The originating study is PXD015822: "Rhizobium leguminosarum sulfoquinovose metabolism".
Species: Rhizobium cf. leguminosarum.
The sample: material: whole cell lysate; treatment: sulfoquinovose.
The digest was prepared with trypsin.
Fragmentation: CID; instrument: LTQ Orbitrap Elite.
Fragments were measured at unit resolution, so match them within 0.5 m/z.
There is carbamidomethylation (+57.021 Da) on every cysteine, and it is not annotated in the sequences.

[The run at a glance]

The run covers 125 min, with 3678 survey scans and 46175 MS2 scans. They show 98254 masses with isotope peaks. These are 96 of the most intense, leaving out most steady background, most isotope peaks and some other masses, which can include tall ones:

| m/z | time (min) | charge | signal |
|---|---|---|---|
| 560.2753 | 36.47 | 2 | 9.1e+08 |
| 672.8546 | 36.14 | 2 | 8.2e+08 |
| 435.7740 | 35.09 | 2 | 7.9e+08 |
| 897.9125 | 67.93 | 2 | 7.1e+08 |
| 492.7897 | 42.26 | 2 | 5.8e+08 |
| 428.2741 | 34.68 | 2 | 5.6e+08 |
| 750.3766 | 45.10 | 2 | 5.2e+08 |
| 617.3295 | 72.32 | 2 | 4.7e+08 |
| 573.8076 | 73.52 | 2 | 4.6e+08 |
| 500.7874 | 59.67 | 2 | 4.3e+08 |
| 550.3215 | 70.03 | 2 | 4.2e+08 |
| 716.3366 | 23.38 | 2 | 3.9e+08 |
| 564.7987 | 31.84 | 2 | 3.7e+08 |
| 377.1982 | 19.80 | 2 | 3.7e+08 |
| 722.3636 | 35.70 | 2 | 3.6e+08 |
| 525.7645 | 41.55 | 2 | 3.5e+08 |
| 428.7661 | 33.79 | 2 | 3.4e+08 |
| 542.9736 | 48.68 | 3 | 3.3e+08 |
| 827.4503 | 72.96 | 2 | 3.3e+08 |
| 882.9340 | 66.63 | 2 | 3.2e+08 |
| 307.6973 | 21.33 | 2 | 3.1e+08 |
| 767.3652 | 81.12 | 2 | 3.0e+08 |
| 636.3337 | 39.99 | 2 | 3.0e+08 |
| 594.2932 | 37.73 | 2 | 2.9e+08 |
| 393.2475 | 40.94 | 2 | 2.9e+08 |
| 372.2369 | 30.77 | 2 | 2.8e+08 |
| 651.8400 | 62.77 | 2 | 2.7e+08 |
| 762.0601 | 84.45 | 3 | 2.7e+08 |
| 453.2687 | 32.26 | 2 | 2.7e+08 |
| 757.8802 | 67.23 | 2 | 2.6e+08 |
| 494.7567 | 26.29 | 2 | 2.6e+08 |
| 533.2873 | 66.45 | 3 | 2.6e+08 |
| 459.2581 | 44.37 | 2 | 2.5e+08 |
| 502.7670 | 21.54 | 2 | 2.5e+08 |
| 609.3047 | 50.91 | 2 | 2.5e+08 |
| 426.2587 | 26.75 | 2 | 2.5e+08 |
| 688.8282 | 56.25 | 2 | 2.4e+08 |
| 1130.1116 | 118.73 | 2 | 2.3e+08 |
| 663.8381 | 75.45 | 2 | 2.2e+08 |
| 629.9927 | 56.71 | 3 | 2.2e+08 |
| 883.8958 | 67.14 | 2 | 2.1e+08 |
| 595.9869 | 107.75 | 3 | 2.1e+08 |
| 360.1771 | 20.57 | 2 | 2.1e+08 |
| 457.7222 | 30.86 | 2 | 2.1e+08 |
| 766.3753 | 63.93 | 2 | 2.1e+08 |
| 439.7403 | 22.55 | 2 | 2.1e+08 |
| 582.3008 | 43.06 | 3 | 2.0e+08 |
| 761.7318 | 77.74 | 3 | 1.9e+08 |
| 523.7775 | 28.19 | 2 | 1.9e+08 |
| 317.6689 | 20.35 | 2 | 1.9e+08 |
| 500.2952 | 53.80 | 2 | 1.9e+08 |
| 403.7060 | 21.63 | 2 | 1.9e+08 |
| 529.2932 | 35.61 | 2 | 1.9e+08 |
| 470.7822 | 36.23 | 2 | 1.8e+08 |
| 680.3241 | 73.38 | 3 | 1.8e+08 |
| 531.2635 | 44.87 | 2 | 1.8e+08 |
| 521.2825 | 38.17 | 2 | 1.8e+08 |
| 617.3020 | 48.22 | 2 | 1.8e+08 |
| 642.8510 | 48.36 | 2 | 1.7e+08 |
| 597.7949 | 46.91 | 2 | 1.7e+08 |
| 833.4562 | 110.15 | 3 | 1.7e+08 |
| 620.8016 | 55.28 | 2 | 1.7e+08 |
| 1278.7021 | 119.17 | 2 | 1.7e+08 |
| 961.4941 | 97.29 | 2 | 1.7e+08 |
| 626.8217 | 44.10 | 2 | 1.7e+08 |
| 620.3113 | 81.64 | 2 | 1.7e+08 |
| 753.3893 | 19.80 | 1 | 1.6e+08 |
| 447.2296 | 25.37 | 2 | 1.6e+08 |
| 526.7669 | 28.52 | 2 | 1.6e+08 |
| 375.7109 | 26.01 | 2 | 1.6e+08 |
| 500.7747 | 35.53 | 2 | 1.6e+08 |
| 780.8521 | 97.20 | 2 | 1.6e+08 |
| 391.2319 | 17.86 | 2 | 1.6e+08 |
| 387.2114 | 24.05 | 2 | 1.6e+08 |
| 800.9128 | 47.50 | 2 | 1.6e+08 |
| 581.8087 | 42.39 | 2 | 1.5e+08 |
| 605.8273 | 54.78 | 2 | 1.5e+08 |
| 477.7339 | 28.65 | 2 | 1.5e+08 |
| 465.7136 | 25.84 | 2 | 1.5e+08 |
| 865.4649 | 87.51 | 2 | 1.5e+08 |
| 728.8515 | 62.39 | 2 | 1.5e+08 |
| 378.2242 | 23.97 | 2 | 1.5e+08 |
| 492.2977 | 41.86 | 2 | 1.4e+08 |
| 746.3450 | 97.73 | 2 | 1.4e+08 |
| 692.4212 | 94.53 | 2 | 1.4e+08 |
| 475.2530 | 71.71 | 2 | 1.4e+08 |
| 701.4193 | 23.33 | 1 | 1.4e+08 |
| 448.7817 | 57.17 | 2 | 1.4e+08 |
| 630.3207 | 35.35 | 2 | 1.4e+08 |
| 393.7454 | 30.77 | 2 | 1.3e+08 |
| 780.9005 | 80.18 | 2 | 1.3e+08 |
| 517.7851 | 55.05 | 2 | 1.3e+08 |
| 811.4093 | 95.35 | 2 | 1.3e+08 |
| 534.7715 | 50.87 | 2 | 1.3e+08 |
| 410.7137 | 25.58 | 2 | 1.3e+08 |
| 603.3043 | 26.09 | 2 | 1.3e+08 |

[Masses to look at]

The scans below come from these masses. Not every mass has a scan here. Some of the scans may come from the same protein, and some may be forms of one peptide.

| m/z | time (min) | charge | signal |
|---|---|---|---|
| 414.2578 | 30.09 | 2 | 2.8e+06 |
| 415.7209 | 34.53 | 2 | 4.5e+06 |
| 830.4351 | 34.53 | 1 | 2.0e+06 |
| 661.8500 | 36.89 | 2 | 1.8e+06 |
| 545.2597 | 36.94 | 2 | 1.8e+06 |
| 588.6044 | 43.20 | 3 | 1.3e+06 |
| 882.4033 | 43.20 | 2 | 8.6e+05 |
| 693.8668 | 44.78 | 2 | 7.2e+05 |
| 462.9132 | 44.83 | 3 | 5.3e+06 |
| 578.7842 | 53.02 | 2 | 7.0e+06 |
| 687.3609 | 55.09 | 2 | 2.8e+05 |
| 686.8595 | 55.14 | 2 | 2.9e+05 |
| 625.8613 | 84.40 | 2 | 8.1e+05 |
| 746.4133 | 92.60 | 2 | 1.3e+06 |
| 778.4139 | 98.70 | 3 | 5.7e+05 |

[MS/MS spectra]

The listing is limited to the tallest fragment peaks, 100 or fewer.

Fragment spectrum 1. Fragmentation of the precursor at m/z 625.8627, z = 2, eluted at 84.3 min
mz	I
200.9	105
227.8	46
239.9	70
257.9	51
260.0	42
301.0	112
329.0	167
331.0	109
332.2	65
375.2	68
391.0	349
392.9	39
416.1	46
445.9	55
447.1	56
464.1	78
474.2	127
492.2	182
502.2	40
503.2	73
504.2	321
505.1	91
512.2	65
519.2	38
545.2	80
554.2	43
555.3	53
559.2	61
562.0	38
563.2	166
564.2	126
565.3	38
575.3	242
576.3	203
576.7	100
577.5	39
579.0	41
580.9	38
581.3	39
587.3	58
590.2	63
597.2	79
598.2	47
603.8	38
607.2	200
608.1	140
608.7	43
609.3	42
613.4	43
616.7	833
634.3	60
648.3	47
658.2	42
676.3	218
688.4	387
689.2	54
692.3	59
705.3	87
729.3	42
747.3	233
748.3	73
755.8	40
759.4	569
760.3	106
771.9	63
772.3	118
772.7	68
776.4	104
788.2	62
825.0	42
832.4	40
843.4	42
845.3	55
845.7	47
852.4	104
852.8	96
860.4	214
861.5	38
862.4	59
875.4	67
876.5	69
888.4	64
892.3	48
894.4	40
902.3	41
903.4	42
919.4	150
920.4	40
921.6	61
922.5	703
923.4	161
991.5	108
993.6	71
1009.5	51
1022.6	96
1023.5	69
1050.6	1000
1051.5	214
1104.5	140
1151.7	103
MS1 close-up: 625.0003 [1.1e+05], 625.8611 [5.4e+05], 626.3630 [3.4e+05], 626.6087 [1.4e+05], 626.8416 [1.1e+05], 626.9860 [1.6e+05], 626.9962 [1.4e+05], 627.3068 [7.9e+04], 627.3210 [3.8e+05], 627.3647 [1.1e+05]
Peaks accounted for: 200.9 b2; 260.0 y2; 329.0 b4; 391.0 y3; 464.1 a5; 474.2 b5-H2O; 492.2 b5; 504.2 y4; 505.1 y4 13C; 545.2 b6-H2O; 563.2 b6; 575.3 y5; 616.7 precursor-H2O(2+); 648.3 a7; 658.2 b7-H2O; 676.3 b7; 688.4 y6; 689.2 y6 13C; 729.3 b8-H2O; 747.3 b8; 748.3 b8 13C; 759.4 y7; 760.3 y7 13C; 860.4 b9; 861.5 b9 13C; 922.5 y8; 923.4 y8 13C; 991.5 b10; 993.6 y9; 1050.6 y10; 1051.5 y10 13C; 1104.5 b11; 1151.7 y11
Suggested sequence: VTGAYALAIMLK
Estimated probability: 0.99

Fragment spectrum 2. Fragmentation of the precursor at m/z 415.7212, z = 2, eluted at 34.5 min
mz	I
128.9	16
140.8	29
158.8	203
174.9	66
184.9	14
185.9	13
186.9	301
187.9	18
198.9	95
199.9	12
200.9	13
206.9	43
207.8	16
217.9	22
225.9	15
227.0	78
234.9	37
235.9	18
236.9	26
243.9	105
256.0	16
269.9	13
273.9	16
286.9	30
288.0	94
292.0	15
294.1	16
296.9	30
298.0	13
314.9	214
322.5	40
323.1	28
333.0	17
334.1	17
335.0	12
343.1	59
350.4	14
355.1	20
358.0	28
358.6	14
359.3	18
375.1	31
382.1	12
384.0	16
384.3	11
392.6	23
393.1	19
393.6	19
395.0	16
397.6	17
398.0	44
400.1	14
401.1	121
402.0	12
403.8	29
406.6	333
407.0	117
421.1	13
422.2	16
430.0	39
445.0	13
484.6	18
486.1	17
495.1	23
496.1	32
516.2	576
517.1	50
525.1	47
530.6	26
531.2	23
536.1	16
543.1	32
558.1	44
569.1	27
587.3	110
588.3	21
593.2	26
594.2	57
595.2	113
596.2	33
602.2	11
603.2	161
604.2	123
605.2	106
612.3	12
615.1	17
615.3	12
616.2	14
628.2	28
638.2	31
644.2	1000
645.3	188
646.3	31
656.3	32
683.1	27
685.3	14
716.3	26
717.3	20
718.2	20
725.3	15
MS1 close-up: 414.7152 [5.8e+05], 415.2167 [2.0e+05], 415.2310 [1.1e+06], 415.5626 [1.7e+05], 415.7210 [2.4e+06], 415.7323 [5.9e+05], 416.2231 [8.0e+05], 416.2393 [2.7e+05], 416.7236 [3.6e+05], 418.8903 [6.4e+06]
Peaks accounted for: 158.8 a2; 174.9 y1; 186.9 b2; 243.9 b3; 288.0 y2; 296.9 b4-H2O; 314.9 b4; 401.1 y3; 402.0 y3 13C; 406.6 precursor-H2O(2+); 430.0 b5; 516.2 y4; 517.1 y4 13C; 525.1 b6-H2O; 543.1 b6; 569.1 y5-H2O; 587.3 y5; 588.3 y5 13C; 638.2 b7-H2O; 644.2 y6; 645.3 y6 13C; 656.3 b7
Suggested sequence: DAGADILR
Estimated probability: 0.90

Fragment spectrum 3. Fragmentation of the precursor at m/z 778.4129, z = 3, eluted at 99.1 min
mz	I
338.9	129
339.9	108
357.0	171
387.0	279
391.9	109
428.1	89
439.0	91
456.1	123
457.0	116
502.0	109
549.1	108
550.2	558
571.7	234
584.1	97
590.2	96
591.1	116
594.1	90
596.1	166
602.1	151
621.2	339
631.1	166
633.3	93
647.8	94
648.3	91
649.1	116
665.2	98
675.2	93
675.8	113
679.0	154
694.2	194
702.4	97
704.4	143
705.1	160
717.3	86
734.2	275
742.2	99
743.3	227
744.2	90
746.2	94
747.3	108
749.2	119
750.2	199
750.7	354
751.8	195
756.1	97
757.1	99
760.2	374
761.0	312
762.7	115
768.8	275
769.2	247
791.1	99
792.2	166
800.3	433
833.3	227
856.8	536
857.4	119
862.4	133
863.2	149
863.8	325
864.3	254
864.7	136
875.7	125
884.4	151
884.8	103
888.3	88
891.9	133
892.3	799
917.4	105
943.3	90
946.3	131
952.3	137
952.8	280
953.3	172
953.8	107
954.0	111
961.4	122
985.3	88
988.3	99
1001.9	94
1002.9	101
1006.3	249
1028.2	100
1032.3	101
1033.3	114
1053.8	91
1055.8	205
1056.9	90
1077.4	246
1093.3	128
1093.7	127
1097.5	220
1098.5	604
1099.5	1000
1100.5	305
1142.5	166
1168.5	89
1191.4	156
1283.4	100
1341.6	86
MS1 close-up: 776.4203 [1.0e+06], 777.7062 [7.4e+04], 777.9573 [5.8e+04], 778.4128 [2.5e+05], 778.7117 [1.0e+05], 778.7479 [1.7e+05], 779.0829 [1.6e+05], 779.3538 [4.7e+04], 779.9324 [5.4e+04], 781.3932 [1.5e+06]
Peaks accounted for: 550.2 y4; 571.7 y10(2+); 596.1 b11(2+); 621.2 y5; 694.2 b13(2+) or y12(2+); 702.4 b7; 734.2 y6; 750.7 b14(2+); 800.3 b15(2+); 833.3 y7; 856.8 b16(2+); 892.3 b17(2+); 946.3 y8 or b9; 1098.5 y20(2+); 1142.5 y10; 1191.4 b11
Suggested sequence: HGPIALIDENMPVIVIAPYDR
Estimated probability: 0.90

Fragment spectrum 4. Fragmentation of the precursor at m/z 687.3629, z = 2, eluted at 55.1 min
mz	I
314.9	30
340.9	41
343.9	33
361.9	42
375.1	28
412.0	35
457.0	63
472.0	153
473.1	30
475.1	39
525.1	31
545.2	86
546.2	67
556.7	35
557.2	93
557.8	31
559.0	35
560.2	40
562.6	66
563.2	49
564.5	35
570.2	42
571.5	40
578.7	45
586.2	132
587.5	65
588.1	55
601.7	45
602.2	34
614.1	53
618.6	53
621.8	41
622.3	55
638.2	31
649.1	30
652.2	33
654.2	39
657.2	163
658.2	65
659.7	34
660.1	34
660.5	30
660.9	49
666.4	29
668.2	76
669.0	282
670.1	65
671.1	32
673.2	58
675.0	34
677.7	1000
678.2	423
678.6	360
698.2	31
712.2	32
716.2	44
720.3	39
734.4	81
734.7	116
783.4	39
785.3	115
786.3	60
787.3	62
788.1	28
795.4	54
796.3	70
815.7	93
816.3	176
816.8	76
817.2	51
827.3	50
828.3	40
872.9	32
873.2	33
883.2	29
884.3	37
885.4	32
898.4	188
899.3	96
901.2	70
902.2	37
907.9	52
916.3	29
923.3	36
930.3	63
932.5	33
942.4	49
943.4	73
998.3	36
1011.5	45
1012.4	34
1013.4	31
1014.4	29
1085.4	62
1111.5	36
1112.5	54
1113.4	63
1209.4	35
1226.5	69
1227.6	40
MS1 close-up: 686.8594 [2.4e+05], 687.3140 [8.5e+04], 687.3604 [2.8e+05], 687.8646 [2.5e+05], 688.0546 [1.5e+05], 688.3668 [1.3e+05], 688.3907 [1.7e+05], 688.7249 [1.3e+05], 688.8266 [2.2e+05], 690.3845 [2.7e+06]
Peaks accounted for: 343.9 b3-H2O; 361.9 b3; 375.1 y3; 457.0 b4-H2O; 472.0 y4; 473.1 y4 13C; 475.1 b4; 557.2 y10(2+); 560.2 a5; 570.2 b5-H2O; 586.2 y5; 588.1 b5; 657.2 y6; 658.2 y6 13C; 677.7 precursor-H2O(2+); 698.2 b6-H2O; 716.2 b6; 785.3 y7; 786.3 y7 13C; 787.3 b7; 788.1 b7 13C; 884.3 b8-NH3; 898.4 y8; 899.3 y8 13C; 901.2 b8; 902.2 b8 13C; 998.3 b9; 1011.5 y9; 1012.4 y9 13C; 1112.5 y10; 1113.4 b10; 1209.4 b11-NH3; 1226.5 b11; 1227.6 b11 13C
Suggested sequence: METILQANPDIK picked at isotope +1
Estimated probability: 0.99

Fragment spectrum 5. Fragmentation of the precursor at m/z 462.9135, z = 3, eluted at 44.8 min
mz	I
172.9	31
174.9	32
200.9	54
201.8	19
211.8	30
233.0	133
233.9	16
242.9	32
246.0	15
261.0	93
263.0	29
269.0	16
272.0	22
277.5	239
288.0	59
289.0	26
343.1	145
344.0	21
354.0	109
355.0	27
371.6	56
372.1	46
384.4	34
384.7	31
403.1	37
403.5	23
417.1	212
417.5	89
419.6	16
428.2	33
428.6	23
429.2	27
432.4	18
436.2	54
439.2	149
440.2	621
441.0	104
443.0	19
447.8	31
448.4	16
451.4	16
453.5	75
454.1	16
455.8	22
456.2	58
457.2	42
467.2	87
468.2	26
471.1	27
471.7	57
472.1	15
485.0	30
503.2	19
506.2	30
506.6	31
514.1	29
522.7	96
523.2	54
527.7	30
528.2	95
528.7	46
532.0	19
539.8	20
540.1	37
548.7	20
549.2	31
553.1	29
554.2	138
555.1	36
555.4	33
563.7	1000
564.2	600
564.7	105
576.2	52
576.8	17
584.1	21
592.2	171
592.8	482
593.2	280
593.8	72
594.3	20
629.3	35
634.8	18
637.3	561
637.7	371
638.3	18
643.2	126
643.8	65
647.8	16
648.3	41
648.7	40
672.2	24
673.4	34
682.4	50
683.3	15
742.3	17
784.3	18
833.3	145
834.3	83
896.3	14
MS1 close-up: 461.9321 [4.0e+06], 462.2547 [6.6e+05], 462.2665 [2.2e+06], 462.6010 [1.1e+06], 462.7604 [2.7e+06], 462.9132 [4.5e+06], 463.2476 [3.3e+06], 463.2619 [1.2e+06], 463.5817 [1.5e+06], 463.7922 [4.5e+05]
Peaks accounted for: 174.9 y1; 233.0 a2; 261.0 b2; 277.5 y5(2+); 343.1 y3; 417.1 b7(2+); 428.2 y8(2+); 439.2 y4-H2O; 440.2 y4-NH3; 441.0 y4-NH3 13C; 522.7 b9(2+); 554.2 y5; 555.1 y5 13C; 563.7 y10(2+); 629.3 b5; 637.3 y11(2+); 833.3 b7; 834.3 b7 13C
Suggested sequence: IFDRPGFPNPAR
Estimated probability: 0.99

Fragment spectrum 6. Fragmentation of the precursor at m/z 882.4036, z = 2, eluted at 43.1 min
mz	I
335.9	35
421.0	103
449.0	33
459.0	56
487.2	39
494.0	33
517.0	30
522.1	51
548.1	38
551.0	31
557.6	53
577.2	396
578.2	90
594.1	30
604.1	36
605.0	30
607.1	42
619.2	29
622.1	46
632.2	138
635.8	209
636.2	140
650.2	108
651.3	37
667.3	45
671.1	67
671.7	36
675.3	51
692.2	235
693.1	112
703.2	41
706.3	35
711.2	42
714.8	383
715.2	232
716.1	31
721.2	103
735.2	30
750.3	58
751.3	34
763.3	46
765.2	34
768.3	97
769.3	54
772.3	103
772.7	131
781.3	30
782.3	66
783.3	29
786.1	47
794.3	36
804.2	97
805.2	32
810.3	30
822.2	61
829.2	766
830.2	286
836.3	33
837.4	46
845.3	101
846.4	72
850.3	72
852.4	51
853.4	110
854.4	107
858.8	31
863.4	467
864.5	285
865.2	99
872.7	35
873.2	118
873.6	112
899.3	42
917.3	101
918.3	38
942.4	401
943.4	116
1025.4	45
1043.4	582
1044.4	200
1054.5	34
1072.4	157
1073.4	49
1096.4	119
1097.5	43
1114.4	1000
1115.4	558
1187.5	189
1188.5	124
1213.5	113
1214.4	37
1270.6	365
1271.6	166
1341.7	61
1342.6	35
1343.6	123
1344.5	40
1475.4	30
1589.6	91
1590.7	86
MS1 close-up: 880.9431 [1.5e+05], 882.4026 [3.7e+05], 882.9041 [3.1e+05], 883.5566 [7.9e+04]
Peaks accounted for: 335.9 b3; 421.0 y3; 494.0 b5; 551.0 b6; 577.2 y5; 578.2 y5 13C; 622.1 a7; 632.2 b7-H2O; 635.8 y12(2+); 650.2 b7; 651.3 b7 13C; 675.3 y6-NH3; 692.2 y6; 693.1 y6 13C; 703.2 b8-H2O; 714.8 y14(2+); 721.2 b8; 772.3 y15(2+); 794.3 a9; 804.2 b9-H2O; 805.2 b9-H2O 13C; 822.2 b9; 829.2 y7; 830.2 y7 13C; 873.2 precursor-H2O(2+); 917.3 b10-H2O; 918.3 b10-H2O 13C; 942.4 y8; 943.4 y8 13C; 1025.4 y9-H2O; 1043.4 y9; 1044.4 y9 13C; 1054.5 b11-H2O; 1072.4 b11; 1073.4 b11 13C; 1096.4 y10-H2O; 1114.4 y10; 1115.4 y10 13C; 1187.5 b12; 1188.5 b12 13C; 1213.5 y11; 1214.4 y11 13C; 1270.6 y12; 1271.6 y12 13C; 1341.7 y13; 1342.6 y13 13C; 1343.6 b14; 1344.5 b14 13C; 1589.6 b16; 1590.7 b16 13C
Suggested sequence: GYDSAGVATIHDGVMDR
Estimated probability: 0.99

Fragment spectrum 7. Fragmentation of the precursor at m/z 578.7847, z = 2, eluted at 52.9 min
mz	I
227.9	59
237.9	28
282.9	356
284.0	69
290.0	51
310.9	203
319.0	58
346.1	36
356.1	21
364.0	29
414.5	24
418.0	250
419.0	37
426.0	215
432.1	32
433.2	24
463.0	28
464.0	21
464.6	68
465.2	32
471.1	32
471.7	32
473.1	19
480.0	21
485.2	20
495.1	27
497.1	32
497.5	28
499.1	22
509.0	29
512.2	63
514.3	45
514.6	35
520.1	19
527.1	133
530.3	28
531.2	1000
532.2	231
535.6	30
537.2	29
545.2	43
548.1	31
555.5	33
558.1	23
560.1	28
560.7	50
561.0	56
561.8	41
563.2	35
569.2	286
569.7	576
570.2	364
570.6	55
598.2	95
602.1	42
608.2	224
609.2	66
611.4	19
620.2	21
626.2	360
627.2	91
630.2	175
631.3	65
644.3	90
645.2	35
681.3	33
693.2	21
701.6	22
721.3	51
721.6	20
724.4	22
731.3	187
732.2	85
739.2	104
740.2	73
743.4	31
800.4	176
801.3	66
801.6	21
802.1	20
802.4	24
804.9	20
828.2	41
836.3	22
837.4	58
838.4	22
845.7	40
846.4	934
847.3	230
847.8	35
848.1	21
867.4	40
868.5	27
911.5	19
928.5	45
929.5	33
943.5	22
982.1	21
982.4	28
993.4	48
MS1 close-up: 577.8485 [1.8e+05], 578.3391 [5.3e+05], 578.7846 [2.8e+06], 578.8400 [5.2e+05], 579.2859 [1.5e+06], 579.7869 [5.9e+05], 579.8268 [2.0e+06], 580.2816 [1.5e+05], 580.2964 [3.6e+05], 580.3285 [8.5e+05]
Peaks accounted for: 282.9 a2; 290.0 y2; 310.9 b2; 418.0 y3; 419.0 y3 13C; 426.0 b3; 527.1 b4; 531.2 y4; 532.2 y4 13C; 569.7 precursor-H2O(2+); 608.2 b5-H2O; 609.2 b5-H2O 13C; 626.2 b5; 627.2 b5 13C; 630.2 y5; 631.3 y5 13C; 721.3 b6-H2O; 731.3 y6; 732.2 y6 13C; 739.2 b6; 846.4 y7; 847.3 y7 13C; 867.4 b7; 868.5 b7 13C; 982.4 b8; 993.4 y8
Suggested sequence: YFDTVLQDR
Estimated probability: 0.99

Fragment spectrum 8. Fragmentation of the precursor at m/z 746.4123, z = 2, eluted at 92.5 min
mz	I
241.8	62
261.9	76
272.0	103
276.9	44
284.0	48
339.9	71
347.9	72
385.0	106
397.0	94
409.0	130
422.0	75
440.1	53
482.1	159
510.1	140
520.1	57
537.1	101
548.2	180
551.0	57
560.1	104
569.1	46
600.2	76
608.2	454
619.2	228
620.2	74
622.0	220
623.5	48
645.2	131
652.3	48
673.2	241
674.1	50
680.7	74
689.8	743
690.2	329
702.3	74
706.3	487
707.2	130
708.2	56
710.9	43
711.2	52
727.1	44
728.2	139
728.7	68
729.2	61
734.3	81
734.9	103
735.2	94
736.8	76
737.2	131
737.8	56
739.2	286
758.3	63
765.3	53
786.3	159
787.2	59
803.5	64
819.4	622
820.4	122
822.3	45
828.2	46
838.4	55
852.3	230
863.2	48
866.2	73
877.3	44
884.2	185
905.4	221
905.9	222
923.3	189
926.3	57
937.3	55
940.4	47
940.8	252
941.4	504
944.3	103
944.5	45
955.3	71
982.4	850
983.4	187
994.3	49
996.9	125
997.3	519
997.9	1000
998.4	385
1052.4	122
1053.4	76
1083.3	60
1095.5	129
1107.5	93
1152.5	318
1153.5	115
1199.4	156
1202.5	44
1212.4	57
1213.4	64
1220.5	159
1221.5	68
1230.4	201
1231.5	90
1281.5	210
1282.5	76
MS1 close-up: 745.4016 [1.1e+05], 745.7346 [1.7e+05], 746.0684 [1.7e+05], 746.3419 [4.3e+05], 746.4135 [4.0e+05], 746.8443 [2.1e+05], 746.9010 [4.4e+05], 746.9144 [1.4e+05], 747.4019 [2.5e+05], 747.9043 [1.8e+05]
Peaks accounted for: 272.0 y2; 339.9 b3; 385.0 y3; 397.0 b4; 482.1 a5; 510.1 b5; 548.2 y4; 619.2 y5; 620.2 y5 13C; 673.2 b6; 674.1 b6 13C; 689.8 y12(2+); 706.3 y6; 707.2 y6 13C; 737.2 precursor-H2O(2+); 786.3 b7; 787.2 b7 13C; 819.4 y7; 820.4 y7 13C; 926.3 b9-H2O; 944.3 b9; 982.4 y8; 983.4 y8 13C; 1095.5 y9; 1107.5 b10; 1152.5 y10; 1153.5 y10 13C; 1202.5 b11-H2O; 1220.5 b11; 1221.5 b11 13C; 1281.5 y11; 1282.5 y11 13C
Suggested sequence: LPEGLYLSAYLPR
Estimated probability: 0.99

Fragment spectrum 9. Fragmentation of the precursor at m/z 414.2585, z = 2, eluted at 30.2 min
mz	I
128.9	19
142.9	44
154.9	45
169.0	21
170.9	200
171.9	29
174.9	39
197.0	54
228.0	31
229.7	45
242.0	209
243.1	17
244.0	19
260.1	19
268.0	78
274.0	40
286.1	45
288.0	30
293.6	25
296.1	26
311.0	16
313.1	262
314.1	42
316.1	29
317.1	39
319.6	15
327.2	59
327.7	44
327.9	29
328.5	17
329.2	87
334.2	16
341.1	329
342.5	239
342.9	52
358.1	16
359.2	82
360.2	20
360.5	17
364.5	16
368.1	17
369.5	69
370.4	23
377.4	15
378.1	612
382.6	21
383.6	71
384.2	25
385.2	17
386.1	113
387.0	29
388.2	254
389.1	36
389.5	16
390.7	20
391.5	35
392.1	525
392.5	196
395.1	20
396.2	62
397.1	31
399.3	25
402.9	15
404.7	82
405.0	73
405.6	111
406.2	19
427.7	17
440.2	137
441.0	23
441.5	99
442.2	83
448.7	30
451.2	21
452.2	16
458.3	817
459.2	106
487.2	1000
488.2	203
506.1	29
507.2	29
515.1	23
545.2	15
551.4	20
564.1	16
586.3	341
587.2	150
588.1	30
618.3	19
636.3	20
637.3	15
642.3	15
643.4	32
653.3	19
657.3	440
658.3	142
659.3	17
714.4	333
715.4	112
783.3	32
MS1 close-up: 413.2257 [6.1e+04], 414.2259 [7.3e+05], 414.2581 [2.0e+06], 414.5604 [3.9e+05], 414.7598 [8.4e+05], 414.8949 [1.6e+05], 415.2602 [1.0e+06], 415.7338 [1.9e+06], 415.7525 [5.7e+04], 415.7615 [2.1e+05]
Peaks accounted for: 242.0 b3; 313.1 a4; 329.2 y6(2+); 341.1 b4; 388.2 y3; 389.1 y3 13C; 440.2 b5; 487.2 y4; 488.2 y4 13C; 586.3 y5; 587.2 y5 13C; 657.3 y6; 658.3 y6 13C; 714.4 y7; 715.4 y7 13C
Suggested sequence: IGAVVNVR
Estimated probability: 0.99

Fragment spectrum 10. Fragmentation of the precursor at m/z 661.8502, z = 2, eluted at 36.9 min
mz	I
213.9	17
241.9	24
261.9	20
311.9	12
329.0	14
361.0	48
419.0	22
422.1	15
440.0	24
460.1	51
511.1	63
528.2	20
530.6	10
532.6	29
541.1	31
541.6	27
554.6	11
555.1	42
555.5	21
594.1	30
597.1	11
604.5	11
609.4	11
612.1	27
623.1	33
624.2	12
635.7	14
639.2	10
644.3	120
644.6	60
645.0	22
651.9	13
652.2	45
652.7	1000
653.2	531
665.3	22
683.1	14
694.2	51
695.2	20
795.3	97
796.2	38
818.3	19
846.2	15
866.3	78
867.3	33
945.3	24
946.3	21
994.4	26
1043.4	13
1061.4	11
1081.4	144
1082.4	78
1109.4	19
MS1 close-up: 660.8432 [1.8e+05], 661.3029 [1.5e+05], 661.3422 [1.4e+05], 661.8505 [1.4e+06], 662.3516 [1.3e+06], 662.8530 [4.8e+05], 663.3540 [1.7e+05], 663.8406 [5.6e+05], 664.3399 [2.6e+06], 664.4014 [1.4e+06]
Peaks accounted for: 241.9 b2; 361.0 y3; 440.0 b4-NH3; 460.1 y4; 511.1 b5-NH3; 541.1 y10(2+); 612.1 b6-NH3; 623.1 y5; 624.2 y5 13C; 652.7 precursor-H2O(2+); 694.2 y6; 695.2 y6 13C; 795.3 y7; 796.2 y7 13C; 866.3 y8; 867.3 y8 13C; 945.3 b9-NH3; 994.4 y9; 1061.4 b10; 1081.4 y10; 1082.4 y10 13C
Suggested sequence: QISQATAYVVDK
Estimated probability: 0.99

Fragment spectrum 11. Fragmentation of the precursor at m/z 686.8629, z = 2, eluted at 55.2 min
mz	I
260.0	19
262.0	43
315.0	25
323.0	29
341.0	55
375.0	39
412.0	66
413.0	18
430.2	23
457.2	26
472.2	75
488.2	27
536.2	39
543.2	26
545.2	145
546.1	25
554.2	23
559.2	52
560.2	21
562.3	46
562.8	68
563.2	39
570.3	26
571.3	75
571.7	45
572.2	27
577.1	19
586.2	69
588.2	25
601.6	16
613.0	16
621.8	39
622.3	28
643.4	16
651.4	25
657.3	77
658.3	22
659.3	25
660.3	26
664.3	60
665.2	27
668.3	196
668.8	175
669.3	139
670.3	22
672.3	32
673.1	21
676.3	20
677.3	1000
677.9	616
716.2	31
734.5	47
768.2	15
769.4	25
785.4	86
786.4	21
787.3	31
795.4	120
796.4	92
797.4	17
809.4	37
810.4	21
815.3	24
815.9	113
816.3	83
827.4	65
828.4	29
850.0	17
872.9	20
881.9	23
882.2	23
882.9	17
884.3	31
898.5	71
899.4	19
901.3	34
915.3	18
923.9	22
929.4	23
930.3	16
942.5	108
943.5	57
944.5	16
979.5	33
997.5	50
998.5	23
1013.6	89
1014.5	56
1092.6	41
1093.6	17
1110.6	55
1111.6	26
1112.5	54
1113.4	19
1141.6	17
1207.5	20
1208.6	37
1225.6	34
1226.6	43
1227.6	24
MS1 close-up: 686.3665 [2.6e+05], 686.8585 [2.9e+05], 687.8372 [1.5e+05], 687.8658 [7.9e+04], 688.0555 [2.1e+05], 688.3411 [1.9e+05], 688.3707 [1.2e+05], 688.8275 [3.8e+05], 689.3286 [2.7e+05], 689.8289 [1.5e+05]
Peaks accounted for: 457.2 b4-H2O; 472.2 y4; 570.3 b5-H2O; 586.2 y5; 588.2 b5; 657.3 y6; 658.3 y6 13C; 677.9 precursor-H2O(2+); 716.2 b6; 769.4 b7-H2O; 785.4 y7; 786.4 y7 13C; 787.3 b7; 884.3 b8-NH3; 898.5 y8; 899.4 y8 13C; 901.3 b8; 1112.5 y10; 1208.6 b11-H2O; 1226.6 b11; 1227.6 b11 13C
Suggested sequence: METILQANPDIK
Estimated probability: 0.98

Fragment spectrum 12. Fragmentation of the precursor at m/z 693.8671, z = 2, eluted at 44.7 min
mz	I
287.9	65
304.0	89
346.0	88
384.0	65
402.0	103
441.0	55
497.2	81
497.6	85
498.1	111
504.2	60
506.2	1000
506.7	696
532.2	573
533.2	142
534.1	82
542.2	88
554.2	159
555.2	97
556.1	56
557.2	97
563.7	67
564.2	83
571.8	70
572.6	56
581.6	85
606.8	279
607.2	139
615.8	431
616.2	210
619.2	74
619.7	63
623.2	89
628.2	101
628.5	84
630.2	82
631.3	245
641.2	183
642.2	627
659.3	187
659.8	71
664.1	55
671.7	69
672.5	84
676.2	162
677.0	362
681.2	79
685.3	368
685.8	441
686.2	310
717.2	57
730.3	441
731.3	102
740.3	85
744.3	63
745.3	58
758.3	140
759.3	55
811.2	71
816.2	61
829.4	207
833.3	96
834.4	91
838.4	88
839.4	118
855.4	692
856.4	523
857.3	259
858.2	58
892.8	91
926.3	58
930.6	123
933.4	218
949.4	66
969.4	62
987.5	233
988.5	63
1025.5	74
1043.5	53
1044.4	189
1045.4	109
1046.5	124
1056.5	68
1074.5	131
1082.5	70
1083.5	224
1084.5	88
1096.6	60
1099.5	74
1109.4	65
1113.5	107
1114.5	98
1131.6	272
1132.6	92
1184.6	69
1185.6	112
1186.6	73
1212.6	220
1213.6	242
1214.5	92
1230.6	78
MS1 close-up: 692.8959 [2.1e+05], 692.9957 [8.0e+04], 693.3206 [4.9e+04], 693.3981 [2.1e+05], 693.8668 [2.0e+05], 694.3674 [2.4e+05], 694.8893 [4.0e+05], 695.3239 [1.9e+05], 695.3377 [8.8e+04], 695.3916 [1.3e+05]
Peaks accounted for: 504.2 a4; 506.2 y9(2+); 532.2 b4; 533.2 b4 13C; 554.2 y5; 685.8 precursor-NH3(2+); 758.3 y7; 759.3 y7 13C; 816.2 b7-NH3; 833.3 b7; 838.4 y8-NH3; 855.4 y8; 1044.4 b9; 1045.4 b9 13C; 1109.4 y10-NH3; 1113.5 a10; 1184.6 a11; 1212.6 b11
Suggested sequence: IFDRPGFPNPAR
Estimated probability: 0.99

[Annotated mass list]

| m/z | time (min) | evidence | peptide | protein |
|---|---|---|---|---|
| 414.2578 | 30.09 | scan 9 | IGAVVNVR | glmS |
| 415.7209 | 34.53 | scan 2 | DAGADILR | - |
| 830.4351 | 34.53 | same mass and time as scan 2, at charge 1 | DAGADILR | - |
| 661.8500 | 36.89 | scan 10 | QISQATAYVVDK | glmS |
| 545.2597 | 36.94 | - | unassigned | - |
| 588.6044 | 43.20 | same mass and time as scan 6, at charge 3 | GYDSAGVATIHDGVMDR | glmS |
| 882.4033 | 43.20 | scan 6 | GYDSAGVATIHDGVMDR | glmS |
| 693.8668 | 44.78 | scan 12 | IFDRPGFPNPAR | Glutathione S-transferase (A0A2K9ZCE1) |
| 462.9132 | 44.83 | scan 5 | IFDRPGFPNPAR | Glutathione S-transferase (A0A2K9ZCE1) |
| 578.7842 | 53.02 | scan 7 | YFDTVLQDR | Glutathione S-transferase (A0A2K9ZCE1) |
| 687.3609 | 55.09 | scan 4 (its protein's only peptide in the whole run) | METILQANPDIK picked at isotope +1 | Sugar ABC transporter substrate-binding protein (A0A2K9ZCP3) (rests on one peptide) |
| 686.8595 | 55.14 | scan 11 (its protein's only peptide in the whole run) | METILQANPDIK | Sugar ABC transporter substrate-binding protein (A0A2K9ZCP3) (rests on one peptide) |
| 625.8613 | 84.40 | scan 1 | VTGAYALAIMLK | glmS |
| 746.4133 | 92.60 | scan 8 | LPEGLYLSAYLPR | hemC |
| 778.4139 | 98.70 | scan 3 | HGPIALIDENMPVIVIAPYDR | glmS |

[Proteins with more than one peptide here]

- Scans 1, 3, 6, 9 and 10: 5 peptides of Glutamine--fructose-6-phosphate aminotransferase [isomerizing] (glmS, A0A8G2MQT0, Rhizobium leguminosarum). These scans cover residues 28-44, 152-163, 234-245, 367-374 and 503-523 of its 608 residues.
- Scans 5, 7 and 12: 2 peptides of Glutathione S-transferase (CUJ84_pRLN1000244, A0A2K9ZCE1, Rhizobium leguminosarum). These scans cover residues 3-14 and 153-161 of its 228 residues.